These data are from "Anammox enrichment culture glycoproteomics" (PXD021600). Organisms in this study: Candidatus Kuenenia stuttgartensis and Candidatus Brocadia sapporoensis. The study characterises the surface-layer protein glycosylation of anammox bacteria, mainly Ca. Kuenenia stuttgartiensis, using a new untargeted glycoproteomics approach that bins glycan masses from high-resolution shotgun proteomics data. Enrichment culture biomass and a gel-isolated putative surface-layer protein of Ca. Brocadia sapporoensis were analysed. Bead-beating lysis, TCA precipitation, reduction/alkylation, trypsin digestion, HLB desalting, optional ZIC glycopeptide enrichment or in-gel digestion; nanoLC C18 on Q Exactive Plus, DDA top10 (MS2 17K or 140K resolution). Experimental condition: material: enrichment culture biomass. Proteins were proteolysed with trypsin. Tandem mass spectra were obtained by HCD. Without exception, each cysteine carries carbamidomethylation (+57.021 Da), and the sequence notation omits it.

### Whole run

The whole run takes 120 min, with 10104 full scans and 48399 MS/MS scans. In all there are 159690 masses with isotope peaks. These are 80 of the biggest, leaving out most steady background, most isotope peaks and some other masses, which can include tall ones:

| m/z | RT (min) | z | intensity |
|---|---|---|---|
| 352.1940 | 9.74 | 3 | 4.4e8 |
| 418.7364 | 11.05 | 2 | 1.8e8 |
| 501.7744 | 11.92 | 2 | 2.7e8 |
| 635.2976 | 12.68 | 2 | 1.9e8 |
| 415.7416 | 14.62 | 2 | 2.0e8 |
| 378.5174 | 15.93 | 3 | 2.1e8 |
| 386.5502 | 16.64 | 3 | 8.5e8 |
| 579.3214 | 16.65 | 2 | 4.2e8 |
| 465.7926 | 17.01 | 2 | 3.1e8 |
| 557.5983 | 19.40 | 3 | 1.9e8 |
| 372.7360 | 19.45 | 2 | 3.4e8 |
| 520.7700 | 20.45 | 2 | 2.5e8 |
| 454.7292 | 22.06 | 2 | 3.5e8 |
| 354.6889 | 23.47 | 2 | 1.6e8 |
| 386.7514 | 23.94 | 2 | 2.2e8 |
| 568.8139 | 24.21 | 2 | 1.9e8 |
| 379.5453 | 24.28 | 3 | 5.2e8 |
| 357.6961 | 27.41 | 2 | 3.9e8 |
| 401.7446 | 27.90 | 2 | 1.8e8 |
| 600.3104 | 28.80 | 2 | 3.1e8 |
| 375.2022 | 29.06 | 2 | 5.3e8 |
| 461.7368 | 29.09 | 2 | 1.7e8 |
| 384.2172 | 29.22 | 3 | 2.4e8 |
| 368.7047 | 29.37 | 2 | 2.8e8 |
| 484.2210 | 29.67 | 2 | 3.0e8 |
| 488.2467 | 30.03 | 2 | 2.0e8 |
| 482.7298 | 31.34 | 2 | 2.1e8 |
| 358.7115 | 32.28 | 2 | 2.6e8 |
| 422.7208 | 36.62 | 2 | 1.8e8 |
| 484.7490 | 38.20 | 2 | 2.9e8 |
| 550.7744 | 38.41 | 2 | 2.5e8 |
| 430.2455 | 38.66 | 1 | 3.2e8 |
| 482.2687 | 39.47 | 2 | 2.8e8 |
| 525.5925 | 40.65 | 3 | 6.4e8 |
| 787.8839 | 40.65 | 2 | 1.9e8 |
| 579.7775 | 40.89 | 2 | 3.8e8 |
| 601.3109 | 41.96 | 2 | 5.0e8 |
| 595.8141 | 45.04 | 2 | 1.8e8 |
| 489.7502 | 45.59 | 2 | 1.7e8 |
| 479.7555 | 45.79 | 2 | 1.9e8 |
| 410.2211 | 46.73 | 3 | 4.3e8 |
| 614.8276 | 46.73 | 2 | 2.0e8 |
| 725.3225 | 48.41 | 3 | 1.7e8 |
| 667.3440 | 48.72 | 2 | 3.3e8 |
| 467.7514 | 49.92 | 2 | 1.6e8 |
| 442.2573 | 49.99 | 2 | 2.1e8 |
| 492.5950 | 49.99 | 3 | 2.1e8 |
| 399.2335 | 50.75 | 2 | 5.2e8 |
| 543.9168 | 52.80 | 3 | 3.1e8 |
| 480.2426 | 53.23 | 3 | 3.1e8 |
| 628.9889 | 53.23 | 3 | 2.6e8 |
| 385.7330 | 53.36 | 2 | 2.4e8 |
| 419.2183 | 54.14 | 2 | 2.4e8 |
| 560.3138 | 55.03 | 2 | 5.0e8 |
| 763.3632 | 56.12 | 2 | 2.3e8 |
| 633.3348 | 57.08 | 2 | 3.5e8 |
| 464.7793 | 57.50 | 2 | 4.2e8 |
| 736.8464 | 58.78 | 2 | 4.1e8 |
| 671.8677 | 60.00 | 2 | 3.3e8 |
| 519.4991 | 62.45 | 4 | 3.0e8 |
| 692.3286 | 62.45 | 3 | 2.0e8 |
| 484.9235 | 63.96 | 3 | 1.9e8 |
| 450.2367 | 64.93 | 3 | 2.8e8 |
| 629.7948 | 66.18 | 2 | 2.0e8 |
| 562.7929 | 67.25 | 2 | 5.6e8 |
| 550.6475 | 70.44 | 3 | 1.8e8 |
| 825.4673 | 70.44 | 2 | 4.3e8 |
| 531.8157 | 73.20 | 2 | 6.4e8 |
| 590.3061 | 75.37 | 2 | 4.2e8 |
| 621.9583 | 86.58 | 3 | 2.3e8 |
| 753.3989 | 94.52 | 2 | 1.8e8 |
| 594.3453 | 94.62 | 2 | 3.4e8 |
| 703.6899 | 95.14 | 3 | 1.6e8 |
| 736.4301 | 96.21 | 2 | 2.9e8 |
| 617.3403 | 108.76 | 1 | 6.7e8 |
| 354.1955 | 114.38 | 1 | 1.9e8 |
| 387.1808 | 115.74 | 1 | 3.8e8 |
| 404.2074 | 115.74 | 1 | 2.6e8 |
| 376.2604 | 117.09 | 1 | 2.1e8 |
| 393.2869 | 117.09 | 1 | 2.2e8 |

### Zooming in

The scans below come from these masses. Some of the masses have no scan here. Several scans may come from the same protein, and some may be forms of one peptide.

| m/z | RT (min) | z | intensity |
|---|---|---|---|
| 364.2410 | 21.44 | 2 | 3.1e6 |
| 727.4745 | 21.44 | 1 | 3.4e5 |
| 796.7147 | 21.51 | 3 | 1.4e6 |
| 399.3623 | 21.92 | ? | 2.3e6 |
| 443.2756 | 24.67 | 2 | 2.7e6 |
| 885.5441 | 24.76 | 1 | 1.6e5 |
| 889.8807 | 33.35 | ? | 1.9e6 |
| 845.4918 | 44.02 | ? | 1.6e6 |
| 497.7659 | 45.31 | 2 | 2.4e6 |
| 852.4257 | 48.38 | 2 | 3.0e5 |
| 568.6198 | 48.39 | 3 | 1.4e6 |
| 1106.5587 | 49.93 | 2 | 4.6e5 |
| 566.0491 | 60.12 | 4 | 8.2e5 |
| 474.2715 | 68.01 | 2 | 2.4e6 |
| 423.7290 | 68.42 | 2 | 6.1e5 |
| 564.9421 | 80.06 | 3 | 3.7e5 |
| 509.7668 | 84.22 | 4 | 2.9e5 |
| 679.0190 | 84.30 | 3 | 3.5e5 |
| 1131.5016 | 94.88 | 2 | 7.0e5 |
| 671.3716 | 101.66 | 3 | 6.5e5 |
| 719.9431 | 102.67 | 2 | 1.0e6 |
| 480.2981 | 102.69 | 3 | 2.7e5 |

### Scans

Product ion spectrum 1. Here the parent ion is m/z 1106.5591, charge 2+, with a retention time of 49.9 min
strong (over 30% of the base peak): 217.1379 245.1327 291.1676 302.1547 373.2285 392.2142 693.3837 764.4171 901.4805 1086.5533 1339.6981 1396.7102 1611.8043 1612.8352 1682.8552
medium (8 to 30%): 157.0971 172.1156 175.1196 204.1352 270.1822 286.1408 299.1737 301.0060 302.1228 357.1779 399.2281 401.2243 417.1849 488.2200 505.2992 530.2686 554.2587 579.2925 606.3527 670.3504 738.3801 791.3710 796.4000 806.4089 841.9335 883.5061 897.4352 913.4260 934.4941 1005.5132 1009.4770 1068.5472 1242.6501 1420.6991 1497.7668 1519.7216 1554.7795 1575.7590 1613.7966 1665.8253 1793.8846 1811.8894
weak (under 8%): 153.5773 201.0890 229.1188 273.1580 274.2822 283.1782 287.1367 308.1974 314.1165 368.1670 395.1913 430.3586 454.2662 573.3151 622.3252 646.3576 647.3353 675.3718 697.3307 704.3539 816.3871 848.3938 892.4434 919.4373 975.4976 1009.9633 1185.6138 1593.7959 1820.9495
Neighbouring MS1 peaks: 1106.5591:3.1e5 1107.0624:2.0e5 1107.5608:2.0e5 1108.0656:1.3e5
Putative peptide: MIGVEAGGTGPGVGQHASTLTSGK (0.99)
Ion assignments:
204.1352 y2
291.1676 y3
392.2142 y4
505.2992 y5
606.3527 y6
693.3837 y7
764.4171 y8
901.4805 y9
1086.5533 y11
1185.6138 y12
1242.6501 y13
1339.6981 y14
670.3504 y14++
1396.7102 y15
1497.7668 y16
1554.7795 y17
1611.8043 y18
806.4089 y18++
1682.8552 y19
841.9335 y19++
1811.8894 y20
245.1327 b2
302.1547 b3
401.2243 b4
530.2686 b5
816.3871 b9
1519.7216 b17
273.1580 y3-H2O
675.3718 y7-H2O
1068.5472 y11-H2O
1593.7959 y18-H2O
1665.8253 y19-NH3
1793.8846 y20-H2O
897.4352 y20-H2O++
975.4976 y22-H2O++
697.3307 b8-H2O
1009.4770 b12-H2O
217.1379 a2
373.2285 a4
157.0971 internal GV
201.0890 internal EA
229.1188 internal VE
270.1822 internal IGV
286.1408 internal GVE
287.1367 internal AGGT
357.1779 internal GVEA

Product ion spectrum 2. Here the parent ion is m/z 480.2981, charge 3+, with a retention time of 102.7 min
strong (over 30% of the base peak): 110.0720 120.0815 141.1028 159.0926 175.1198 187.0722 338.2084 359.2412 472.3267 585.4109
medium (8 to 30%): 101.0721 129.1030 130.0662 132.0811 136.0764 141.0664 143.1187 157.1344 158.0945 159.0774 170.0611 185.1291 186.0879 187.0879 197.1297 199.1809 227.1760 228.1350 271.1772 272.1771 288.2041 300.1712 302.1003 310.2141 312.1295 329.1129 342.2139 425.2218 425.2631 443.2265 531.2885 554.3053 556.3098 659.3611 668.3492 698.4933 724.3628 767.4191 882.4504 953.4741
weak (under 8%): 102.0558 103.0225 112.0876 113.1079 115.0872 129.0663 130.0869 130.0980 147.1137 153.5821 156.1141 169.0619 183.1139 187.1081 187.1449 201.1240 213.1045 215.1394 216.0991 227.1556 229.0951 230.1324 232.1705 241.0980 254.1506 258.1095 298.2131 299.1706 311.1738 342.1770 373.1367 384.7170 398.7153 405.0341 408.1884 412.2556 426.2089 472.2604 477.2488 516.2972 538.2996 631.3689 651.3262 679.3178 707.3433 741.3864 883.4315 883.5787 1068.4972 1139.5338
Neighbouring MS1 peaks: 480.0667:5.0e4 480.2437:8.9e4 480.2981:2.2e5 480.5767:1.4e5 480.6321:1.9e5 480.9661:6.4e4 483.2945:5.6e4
Putative peptide: INNTIGQILLALR (0.90); INNTIGQILLAIR (0.10)
Ion assignments for the first candidate:
175.1198 y1
288.2041 y2
359.2412 y3
472.3267 y4
585.4109 y5
698.4933 y6
883.5787 y8
228.1350 b2
342.1770 b3
443.2265 b4
556.3098 b5
741.3864 b7
158.0945 y1-NH3
271.1772 y2-NH3
342.2139 y3-NH3
538.2996 b5-H2O
724.3628 b7-NH3
298.2131 internal LLA
299.1706 internal IGQ
412.2556 internal IGQI
101.0721 imm. Q
112.0876 imm. R-NH3

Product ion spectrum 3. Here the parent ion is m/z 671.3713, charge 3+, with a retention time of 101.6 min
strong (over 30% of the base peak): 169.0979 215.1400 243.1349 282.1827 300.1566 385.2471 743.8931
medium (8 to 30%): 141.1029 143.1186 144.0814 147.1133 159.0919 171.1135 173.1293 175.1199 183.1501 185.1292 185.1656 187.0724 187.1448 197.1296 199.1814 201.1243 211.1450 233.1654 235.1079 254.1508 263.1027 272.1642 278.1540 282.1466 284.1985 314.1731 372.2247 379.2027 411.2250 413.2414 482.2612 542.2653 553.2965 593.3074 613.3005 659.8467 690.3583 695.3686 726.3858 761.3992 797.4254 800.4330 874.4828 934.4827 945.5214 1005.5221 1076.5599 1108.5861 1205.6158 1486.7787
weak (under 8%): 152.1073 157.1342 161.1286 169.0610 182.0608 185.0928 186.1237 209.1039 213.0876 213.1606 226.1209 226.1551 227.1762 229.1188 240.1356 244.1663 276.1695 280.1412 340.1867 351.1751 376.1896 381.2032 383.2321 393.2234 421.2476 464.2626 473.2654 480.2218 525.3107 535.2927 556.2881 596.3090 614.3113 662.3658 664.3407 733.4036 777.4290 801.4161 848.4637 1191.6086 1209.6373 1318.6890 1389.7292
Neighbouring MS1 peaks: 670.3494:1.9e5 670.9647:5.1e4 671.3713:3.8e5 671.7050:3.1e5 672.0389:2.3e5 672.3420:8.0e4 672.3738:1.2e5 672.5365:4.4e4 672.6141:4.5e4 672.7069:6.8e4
Putative peptide: LEGIIPALEAAHAIAYTMK (0.99)
Ion assignments:
147.1133 y1
278.1540 y2
379.2027 y3
542.2653 y4
613.3005 y5
726.3858 y6
797.4254 y7
934.4827 y8
1005.5221 y9
1076.5599 y10
1318.6890 y12
659.8467 y12++
1389.7292 y13
695.3686 y13++
1486.7787 y14
743.8931 y14++
800.4330 y15++
243.1349 b2
300.1566 b3
413.2414 b4
848.4637 y16-NH3++
282.1466 b3-H2O
215.1400 a2
272.1642 a3
385.2471 a4
141.1029 internal PA-CO
143.1186 internal GI-CO
157.1342 internal AL-CO
169.0610 internal EG-H2O
169.0979 internal PA
171.1135 internal GI
183.1501 internal IP-CO
185.1292 internal AL
187.0724 internal EG
199.1814 internal II-CO
209.1039 internal AH
211.1450 internal IP
227.1762 internal II
235.1079 internal AY
280.1412 internal AAH
282.1827 internal IPA
284.1985 internal GII
314.1731 internal ALE
393.2234 internal AHAI
411.2250 internal PALE
482.2612 internal PALEA
553.2965 internal PALEAA

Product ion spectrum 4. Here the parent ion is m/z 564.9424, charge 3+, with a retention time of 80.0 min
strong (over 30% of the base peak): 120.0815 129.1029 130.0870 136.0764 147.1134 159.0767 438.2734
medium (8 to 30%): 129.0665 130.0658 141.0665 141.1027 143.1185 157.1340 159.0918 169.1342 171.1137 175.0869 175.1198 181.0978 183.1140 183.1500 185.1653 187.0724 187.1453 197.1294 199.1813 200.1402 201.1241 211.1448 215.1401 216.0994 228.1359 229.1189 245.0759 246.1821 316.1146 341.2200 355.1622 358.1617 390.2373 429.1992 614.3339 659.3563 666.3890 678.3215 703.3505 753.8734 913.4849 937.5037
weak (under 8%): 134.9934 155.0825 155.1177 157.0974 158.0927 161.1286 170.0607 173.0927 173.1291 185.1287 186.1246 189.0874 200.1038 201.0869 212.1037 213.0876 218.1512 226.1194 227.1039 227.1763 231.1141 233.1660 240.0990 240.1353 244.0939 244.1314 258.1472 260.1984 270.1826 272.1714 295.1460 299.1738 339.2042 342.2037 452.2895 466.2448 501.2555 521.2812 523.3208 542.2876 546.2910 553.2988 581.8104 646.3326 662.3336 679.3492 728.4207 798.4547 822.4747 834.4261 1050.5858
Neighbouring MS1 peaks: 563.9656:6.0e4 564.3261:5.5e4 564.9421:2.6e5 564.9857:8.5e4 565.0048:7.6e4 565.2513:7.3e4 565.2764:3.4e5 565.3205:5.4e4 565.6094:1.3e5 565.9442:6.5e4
Putative peptide: DATNEALRDWMGSVK (0.99)
Ion assignments:
147.1134 y1
246.1821 y2
390.2373 y4
521.2812 y5
546.2910 y9++
581.8104 y10++
646.3326 y11++
703.3505 y12++
753.8734 y13++
187.0724 b2
129.1029 y1-H2O
130.0870 y1-NH3
159.0767 a2
226.1194 internal GSV-H2O
244.1314 internal GSV
159.0918 imm. W

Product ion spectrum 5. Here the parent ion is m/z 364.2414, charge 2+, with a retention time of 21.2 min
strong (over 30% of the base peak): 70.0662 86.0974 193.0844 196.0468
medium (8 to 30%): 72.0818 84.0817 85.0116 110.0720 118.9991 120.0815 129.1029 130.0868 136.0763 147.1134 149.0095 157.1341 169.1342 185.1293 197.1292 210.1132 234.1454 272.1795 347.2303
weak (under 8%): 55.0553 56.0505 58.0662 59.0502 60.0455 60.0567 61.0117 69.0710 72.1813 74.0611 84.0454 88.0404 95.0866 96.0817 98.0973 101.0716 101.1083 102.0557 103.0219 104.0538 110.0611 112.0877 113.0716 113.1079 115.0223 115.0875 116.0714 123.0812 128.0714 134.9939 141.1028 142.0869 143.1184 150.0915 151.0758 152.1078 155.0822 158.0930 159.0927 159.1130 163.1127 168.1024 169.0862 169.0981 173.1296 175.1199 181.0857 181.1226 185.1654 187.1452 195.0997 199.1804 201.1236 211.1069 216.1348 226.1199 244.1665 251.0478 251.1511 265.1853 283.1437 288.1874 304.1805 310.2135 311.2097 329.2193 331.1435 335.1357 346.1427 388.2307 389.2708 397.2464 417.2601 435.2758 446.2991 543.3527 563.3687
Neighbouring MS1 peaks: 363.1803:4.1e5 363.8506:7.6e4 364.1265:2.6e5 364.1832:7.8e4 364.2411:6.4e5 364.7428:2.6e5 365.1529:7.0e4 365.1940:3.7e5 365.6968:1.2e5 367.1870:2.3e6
Putative peptide: LAPVLSK (0.95)
Ion assignments:
147.1134 y1
234.1454 y2
347.2303 y3
446.2991 y4
543.3527 y5
272.1795 y5++
185.1293 b2
129.1029 y1-H2O
130.0868 y1-NH3
216.1348 y2-H2O
329.2193 y3-H2O
157.1341 a2
310.2135 internal PVL
397.2464 internal PVLS
60.0455 imm. S
70.0662 imm. P
72.0818 imm. V
84.0817 imm. K-NH3
86.0974 imm. L/I
101.1083 imm. K

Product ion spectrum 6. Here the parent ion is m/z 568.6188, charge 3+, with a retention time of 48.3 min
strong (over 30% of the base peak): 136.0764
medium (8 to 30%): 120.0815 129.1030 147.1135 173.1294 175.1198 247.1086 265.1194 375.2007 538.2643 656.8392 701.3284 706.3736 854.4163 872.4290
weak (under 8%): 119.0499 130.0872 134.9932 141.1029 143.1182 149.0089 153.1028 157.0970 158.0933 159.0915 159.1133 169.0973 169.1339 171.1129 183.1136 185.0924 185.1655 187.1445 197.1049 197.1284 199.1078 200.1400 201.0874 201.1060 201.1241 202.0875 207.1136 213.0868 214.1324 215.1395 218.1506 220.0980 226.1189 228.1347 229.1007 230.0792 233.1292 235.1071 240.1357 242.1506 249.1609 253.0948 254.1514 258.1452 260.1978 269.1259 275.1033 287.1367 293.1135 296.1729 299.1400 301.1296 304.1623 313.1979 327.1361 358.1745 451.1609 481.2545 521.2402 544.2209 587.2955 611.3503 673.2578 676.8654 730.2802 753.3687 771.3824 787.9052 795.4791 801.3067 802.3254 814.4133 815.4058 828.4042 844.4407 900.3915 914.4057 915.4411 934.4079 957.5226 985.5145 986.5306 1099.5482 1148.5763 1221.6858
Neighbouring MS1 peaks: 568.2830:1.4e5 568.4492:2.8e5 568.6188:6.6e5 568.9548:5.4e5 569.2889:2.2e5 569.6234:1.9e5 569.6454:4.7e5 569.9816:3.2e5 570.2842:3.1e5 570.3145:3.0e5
Putative peptide: EYVGRPSTLYYAER (0.99)
Ion assignments:
175.1198 y1
304.1623 y2
375.2007 y3
538.2643 y4
701.3284 y5
814.4133 y6
1099.5482 y9
656.8392 y11++
706.3736 y12++
787.9052 y13++
293.1135 b2
158.0933 y1-NH3
287.1367 y2-NH3
358.1745 y3-NH3
521.2402 y4-NH3
275.1033 b2-H2O
587.2955 b5-H2O
771.3824 b7-H2O
872.4290 b8-H2O
985.5145 b9-H2O
1148.5763 b10-H2O
265.1194 a2
129.1030 internal VG-CO
157.0970 internal VG
185.0924 internal PS
187.1445 internal TL-CO
197.1284 internal TL-H2O
201.0874 internal AE
207.1136 internal YA-CO
214.1324 internal GR
215.1395 internal TL
235.1071 internal YA
299.1400 internal YY-CO
313.1979 internal VGR
327.1361 internal YY
136.0764 imm. Y

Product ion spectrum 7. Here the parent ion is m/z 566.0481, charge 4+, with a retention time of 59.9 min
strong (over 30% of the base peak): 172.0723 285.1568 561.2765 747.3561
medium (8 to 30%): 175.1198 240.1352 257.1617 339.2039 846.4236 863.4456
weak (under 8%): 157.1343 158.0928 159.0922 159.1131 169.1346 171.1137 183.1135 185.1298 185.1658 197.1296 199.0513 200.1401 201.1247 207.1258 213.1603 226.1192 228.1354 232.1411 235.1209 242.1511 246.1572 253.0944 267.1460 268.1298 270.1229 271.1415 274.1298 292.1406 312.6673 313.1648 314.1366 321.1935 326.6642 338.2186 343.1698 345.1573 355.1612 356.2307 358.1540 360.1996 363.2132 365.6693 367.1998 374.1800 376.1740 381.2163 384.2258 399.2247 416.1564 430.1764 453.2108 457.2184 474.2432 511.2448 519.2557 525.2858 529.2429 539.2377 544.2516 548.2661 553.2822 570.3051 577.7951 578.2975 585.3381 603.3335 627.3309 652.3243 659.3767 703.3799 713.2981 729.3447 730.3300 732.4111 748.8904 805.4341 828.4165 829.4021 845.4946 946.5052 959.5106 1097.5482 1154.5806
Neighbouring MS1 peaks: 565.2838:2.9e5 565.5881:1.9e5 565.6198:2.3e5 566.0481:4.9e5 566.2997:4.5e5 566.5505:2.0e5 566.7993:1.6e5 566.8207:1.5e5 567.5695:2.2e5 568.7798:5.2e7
Putative peptide: HTHYIIGSVVGPHPYPTMVR (0.99)
Ion assignments:
175.1198 y1
603.3335 y5
863.4456 y7
1154.5806 y10
577.7951 y10++
627.3309 y11++
748.8904 y14++
805.4341 y15++
376.1740 b3
539.2377 b4
270.1229 b4++
652.3243 b5
326.6642 b5++
158.0928 y1-NH3
257.1617 y2-NH3
846.4236 y7-NH3
511.2448 a4
578.2975 y10++ M+1

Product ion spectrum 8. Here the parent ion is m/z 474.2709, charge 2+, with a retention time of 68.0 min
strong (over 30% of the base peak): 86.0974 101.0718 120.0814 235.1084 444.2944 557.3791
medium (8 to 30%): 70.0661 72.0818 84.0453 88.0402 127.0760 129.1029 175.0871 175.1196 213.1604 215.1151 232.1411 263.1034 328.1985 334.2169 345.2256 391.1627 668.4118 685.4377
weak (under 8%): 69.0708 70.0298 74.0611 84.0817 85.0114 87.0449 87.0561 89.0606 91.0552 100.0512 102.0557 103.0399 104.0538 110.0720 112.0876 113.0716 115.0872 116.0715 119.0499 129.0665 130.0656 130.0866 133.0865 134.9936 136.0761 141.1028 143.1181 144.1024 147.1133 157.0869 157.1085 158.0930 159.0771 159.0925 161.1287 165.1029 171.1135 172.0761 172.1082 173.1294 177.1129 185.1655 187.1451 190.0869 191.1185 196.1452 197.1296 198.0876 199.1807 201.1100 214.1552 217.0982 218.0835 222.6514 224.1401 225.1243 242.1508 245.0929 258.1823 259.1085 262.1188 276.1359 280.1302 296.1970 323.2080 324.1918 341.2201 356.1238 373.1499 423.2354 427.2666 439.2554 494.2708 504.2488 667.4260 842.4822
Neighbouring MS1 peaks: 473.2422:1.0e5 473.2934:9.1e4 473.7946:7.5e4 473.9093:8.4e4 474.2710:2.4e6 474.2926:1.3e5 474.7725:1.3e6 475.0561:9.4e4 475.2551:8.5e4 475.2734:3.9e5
Putative peptide: DFQLVIGR (0.99)
Ion assignments:
175.1196 y1
232.1411 y2
345.2256 y3
444.2944 y4
222.6514 y4++
557.3791 y5
685.4377 y6
263.1034 b2
391.1627 b3
504.2488 b4
157.1085 y1-H2O
158.0930 y1-NH3
215.1151 y2-NH3
328.1985 y3-NH3
427.2666 y4-NH3
668.4118 y6-NH3
245.0929 b2-H2O
373.1499 b3-H2O
88.0402 a1
235.1084 a2
143.1181 internal IG-CO
171.1135 internal IG
185.1655 internal LV-CO
213.1604 internal LV
214.1552 internal QL-CO
242.1508 internal QL
276.1359 internal FQ
341.2201 internal QLV
72.0818 imm. V
84.0453 imm. Q-NH3
86.0974 imm. L/I
101.0718 imm. Q
112.0876 imm. R-NH3
120.0814 imm. F

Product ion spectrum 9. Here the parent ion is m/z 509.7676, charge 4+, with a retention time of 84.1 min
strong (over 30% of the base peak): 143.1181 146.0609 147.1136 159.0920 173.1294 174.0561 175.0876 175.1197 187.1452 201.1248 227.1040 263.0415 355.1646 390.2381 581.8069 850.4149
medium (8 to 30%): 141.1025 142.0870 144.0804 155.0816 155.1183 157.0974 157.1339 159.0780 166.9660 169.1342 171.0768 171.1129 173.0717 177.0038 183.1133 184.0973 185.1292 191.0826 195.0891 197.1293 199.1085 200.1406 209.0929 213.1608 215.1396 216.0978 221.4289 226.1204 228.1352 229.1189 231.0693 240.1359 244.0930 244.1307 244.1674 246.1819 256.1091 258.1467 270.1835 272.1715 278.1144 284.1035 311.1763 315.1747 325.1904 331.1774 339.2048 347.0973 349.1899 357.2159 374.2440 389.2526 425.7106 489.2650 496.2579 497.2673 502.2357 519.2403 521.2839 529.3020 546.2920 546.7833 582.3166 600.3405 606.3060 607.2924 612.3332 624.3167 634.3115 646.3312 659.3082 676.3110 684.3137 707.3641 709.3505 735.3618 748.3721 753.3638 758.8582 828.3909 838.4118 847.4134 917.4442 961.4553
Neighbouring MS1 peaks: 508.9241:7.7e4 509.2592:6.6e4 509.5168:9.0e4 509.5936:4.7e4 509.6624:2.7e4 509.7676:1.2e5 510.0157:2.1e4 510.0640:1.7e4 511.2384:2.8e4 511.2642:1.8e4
Putative peptide: TLKDATNEALRDWMGSVK at M+1 (0.98)
Ion assignments:
147.1136 y1
246.1819 y2
390.2381 y4
521.2839 y5
707.3641 y6
546.2920 y9++
581.8069 y10++
646.3312 y11++
215.1396 b2
529.3020 b5
961.4553 y8-NH3
838.4118 y15-NH3++
197.1293 b2-H2O
612.3332 b6-H2O
187.1452 a2
226.1204 internal GSV-H2O
244.1307 internal GSV
357.2159 internal LKD
159.0920 imm. W

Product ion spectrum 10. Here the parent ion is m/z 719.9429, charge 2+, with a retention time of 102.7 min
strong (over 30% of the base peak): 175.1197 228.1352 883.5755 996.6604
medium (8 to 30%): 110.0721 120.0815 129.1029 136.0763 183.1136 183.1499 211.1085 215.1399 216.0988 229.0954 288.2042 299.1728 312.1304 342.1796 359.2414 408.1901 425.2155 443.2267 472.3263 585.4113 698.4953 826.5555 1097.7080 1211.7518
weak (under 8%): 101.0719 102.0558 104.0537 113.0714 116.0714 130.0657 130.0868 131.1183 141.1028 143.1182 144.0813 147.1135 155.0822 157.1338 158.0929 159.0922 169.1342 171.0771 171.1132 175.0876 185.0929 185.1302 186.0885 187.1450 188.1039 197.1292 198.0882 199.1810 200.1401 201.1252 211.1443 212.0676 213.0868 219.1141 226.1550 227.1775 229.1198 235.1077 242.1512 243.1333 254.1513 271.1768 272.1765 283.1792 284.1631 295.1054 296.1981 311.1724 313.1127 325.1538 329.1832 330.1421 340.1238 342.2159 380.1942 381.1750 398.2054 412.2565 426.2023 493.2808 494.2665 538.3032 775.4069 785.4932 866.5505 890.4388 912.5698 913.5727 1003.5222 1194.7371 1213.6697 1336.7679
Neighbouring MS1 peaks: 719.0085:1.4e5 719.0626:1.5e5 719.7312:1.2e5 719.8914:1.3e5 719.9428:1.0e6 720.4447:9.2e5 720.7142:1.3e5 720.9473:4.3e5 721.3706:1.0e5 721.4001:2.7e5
The same neutral mass as scan 2, at another charge and at about the same time. Recurring here: that scan's b4, y1, y2, y3, y4, y5, y6 and y8.
Putative peptide: INNTIGQILLALR (0.90); INNTIGQILLAIR (0.10)
Ion assignments for the first candidate:
175.1197 y1
288.2042 y2
359.2414 y3
472.3263 y4
585.4113 y5
698.4953 y6
826.5555 y7
883.5755 y8
996.6604 y9
1097.7080 y10
1211.7518 y11
228.1352 b2
342.1796 b3
443.2267 b4
158.0929 y1-NH3
271.1768 y2-NH3
342.2159 y3-NH3
866.5505 y8-NH3
211.1085 b2-NH3
325.1538 b3-NH3
425.2155 b4-H2O
426.2023 b4-NH3
538.3032 b5-H2O
200.1401 a2
143.1182 internal IG-CO
157.1338 internal LA-CO
171.1132 internal IG
185.1302 internal LA
186.0885 internal GQ
187.1450 internal TI-CO
188.1039 internal NT-CO
197.1292 internal TI-H2O
198.0882 internal NT-H2O
199.1810 internal IL-CO
215.1399 internal TI
216.0988 internal NT
227.1775 internal IL
229.0954 internal NN
242.1512 internal QI
299.1728 internal IGQ
311.1724 internal NTI-H2O
312.1304 internal NNT-H2O
329.1832 internal NTI
330.1421 internal NNT
412.2565 internal IGQI
101.0719 imm. Q

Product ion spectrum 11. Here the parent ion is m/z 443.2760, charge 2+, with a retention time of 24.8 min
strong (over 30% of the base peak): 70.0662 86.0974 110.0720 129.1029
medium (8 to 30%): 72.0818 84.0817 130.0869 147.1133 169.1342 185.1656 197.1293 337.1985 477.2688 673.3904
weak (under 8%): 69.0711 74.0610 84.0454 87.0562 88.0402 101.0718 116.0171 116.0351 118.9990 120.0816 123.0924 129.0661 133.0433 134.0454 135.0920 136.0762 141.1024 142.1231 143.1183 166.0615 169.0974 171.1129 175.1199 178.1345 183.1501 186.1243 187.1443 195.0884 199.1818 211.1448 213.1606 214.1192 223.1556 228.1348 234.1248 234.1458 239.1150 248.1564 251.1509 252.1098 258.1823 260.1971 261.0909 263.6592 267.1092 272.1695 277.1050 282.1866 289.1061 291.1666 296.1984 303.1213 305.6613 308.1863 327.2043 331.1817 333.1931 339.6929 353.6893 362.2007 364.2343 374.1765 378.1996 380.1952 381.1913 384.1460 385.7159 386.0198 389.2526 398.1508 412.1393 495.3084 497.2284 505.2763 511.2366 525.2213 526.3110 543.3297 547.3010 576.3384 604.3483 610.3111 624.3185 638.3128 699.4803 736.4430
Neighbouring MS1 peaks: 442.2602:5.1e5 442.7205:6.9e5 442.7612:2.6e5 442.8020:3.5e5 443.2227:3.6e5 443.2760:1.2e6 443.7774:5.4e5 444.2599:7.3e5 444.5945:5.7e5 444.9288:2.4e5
Putative peptide: VIPVVSGSK (0.99)
Ion assignments:
147.1133 y1
234.1458 y2
291.1666 y3
378.1996 y4
477.2688 y5
576.3384 y6
673.3904 y7
337.1985 y7++
213.1606 b2
129.1029 y1-H2O
130.0869 y1-NH3
185.1656 a2
169.1342 internal PV-CO
183.1501 internal IP-CO
197.1293 internal PV
211.1448 internal IP
296.1984 internal PVV
70.0662 imm. P
72.0818 imm. V
84.0817 imm. K-NH3
86.0974 imm. L/I

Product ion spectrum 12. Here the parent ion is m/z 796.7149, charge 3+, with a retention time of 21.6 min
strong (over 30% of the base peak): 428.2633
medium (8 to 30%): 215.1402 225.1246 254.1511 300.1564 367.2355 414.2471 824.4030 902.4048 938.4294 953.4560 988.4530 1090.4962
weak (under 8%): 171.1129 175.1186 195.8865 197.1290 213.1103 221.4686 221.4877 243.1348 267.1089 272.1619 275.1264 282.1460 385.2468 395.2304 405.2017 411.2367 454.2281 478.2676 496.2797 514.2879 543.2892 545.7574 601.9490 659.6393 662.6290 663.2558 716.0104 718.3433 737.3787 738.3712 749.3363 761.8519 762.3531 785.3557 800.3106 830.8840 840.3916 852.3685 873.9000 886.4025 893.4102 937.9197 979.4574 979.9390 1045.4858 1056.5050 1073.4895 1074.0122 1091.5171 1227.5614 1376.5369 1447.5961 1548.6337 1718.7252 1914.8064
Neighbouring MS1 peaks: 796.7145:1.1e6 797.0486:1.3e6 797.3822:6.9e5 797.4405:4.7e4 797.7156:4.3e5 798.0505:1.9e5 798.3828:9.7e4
Putative peptide: no peptide assigned

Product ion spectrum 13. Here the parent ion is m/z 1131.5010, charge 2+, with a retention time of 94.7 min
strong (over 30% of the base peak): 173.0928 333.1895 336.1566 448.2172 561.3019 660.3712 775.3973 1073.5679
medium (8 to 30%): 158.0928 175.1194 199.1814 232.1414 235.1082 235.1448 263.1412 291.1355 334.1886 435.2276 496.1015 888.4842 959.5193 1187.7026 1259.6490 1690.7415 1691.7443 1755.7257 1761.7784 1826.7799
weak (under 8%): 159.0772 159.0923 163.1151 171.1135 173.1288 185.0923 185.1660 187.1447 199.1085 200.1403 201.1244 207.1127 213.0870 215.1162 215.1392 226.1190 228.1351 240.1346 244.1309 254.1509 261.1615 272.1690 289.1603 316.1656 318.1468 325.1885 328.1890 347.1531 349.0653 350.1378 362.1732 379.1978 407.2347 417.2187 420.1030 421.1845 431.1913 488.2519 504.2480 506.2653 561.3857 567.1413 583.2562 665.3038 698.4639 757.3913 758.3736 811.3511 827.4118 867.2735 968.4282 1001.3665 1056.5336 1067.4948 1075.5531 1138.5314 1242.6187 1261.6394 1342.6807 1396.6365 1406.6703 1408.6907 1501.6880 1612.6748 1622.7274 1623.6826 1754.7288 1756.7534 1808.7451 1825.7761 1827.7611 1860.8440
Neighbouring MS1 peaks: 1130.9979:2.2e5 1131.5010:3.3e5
Putative peptide: ADYVSITDEEAVSAFQECAR at M+1 (0.30)
Ion assignments:
175.1194 y1
968.4282 y8
1067.4948 y9
1138.5314 y10
1396.6365 y12
1612.6748 y14
350.1378 b3
158.0928 y1-NH3
431.1913 b4-H2O
159.0772 a2

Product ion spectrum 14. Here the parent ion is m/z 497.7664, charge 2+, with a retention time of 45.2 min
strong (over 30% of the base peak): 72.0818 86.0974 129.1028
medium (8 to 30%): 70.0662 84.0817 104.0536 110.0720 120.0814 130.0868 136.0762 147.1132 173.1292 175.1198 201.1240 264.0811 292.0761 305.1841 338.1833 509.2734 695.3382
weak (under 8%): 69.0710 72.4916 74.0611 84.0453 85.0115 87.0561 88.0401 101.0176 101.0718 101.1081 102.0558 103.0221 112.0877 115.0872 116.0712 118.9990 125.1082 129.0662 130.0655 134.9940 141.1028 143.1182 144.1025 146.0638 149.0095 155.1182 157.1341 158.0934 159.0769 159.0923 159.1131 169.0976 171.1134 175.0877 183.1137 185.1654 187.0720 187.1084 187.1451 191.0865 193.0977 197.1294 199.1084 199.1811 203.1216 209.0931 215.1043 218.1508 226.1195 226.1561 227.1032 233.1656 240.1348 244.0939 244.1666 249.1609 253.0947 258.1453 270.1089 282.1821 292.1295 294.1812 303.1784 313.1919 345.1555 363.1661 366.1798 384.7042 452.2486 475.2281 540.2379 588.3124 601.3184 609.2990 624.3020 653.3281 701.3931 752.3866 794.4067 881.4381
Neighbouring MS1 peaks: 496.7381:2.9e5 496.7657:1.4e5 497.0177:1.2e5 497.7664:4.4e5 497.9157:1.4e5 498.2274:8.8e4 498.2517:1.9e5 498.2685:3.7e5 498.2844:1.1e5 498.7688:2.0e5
Putative peptide: LSVADGFSAK (0.99)
Ion assignments:
147.1132 y1
218.1508 y2
305.1841 y3
452.2486 y4
509.2734 y5
624.3020 y6
695.3382 y7
794.4067 y8
881.4381 y9
201.1240 b2
129.1028 y1-H2O
130.0868 y1-NH3
183.1137 b2-H2O
282.1821 b3-H2O
173.1292 a2
143.1182 internal VA-CO
159.0769 internal SA
159.1131 internal SV-CO
169.0976 internal SV-H2O
171.1134 internal VA
187.0720 internal AD
187.1084 internal SV
240.1348 internal SVA-H2O
244.0939 internal ADG
258.1453 internal SVA
292.1295 internal GFS
363.1661 internal GFSA
72.0818 imm. V
84.0817 imm. K-NH3
86.0974 imm. L/I
88.0401 imm. D
101.1081 imm. K
120.0814 imm. F

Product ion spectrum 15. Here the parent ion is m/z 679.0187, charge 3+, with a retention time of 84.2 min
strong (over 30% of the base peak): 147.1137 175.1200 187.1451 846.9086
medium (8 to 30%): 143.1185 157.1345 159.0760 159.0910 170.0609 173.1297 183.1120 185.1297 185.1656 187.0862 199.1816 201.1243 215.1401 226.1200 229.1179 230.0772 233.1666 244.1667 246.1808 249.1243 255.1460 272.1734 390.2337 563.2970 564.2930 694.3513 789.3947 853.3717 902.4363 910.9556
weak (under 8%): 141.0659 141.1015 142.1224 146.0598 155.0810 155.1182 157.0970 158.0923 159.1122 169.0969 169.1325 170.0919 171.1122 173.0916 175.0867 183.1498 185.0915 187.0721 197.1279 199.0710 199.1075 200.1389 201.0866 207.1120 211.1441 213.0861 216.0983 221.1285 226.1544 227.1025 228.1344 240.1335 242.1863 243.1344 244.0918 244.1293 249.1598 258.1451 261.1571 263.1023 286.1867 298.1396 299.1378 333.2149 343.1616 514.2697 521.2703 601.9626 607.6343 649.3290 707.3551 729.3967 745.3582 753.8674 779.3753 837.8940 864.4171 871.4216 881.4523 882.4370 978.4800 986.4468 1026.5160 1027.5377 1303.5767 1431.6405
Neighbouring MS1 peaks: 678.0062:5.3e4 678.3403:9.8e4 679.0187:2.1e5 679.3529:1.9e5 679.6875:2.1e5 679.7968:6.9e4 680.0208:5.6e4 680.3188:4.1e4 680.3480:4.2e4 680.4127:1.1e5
Against scan 4, this peptide measures about 342.23 Da heavier. The peaks in common include scan 4's y1, y2, y4, y5 and y13++.
Putative peptide: TLKDATNEALRDWMGSVK (0.99)
Ion assignments:
147.1137 y1
246.1808 y2
333.2149 y3
390.2337 y4
521.2703 y5
707.3551 y6
978.4800 y8
753.8674 y13++
789.3947 y14++
846.9086 y15++
910.9556 y16++
607.6343 y16+++
215.1401 b2
694.3513 y12-H2O++
745.3582 y13-NH3++
837.8940 y15-H2O++
902.4363 y16-NH3++
197.1279 b2-H2O
187.1451 a2
226.1200 internal GSV-H2O
244.1293 internal GSV
159.0910 imm. W

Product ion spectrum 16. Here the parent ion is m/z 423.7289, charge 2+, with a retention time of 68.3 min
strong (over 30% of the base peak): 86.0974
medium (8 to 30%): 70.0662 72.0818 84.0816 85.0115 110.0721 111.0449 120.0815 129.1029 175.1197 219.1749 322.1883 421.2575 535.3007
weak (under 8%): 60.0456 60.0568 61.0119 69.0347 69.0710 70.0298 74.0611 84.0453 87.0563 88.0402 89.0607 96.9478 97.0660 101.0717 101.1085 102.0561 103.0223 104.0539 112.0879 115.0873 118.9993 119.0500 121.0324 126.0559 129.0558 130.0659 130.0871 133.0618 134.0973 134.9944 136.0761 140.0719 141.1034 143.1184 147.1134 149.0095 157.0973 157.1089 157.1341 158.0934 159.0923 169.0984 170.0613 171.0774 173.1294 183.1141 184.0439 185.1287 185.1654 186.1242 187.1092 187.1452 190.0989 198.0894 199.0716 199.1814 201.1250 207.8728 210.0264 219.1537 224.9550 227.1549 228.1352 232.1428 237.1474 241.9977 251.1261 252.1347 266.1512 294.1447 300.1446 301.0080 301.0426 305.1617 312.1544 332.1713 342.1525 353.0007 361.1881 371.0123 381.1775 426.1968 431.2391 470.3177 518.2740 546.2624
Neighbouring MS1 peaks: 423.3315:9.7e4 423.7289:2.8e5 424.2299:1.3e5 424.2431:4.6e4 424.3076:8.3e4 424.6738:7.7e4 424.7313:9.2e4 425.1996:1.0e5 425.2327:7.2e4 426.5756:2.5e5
Putative peptide: [Gln->pyro-Glu]-QSLNVFR (0.99)
Ion assignments:
175.1197 y1
322.1883 y2
421.2575 y3
535.3007 y4
199.0716 b2
312.1544 b3
426.1968 b4
157.1089 y1-H2O
158.0934 y1-NH3
305.1617 y2-NH3
518.2740 y4-NH3
294.1447 b3-H2O
84.0453 a1
171.0774 a2
173.1294 internal SL-CO
183.1141 internal SL-H2O
201.1250 internal SL
228.1352 internal LN
361.1881 internal NVF
60.0456 imm. S
72.0818 imm. V
86.0974 imm. L/I
87.0563 imm. N
101.0717 imm. Q
112.0879 imm. R-NH3
120.0815 imm. F

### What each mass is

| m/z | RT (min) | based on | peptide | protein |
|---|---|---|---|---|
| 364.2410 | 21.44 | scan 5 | LAPVLSK | trpB |
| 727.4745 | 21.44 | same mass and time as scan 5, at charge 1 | LAPVLSK | trpB |
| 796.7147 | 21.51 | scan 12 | unknown | - |
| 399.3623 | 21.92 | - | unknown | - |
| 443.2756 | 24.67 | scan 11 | VIPVVSGSK | trpB |
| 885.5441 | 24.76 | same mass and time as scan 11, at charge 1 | VIPVVSGSK | trpB |
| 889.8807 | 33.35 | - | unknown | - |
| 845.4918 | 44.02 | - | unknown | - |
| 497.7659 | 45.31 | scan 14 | LSVADGFSAK | trpB |
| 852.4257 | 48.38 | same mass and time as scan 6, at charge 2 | EYVGRPSTLYYAER | trpB |
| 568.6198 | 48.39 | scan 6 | EYVGRPSTLYYAER | trpB |
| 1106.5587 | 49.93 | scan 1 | MIGVEAGGTGPGVGQHASTLTSGK | trpB |
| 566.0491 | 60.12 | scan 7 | HTHYIIGSVVGPHPYPTMVR | trpB |
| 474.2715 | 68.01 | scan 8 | DFQLVIGR | trpB |
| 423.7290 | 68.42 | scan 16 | [Gln->pyro-Glu]-QSLNVFR | trpB |
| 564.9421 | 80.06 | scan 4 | DATNEALRDWMGSVK | trpB |
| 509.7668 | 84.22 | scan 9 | TLKDATNEALRDWMGSVK at M+1 | trpB |
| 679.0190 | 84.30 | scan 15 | TLKDATNEALRDWMGSVK | trpB |
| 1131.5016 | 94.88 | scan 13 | ADYVSITDEEAVSAFQECAR at M+1 (only a guess) | trpB, if the peptide is right |
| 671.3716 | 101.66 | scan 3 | LEGIIPALEAAHAIAYTMK | trpB |
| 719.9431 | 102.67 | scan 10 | INNTIGQILLALR | trpB |
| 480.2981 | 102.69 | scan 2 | INNTIGQILLALR | trpB |

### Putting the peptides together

- Scans 1, 2, 3, 4, 5, 6, 7, 8, 9, 10, 11, 14, 15 and 16: 12 peptides of Tryptophan synthase beta chain (trpB, Q1PX47, Kuenenia stuttgartiensis). These scans cover residues 16-25, 71-84, 109-121, 163-169, 177-231, 273-296 and 363-388 of its 415 residues. Scan 13 may belong here too.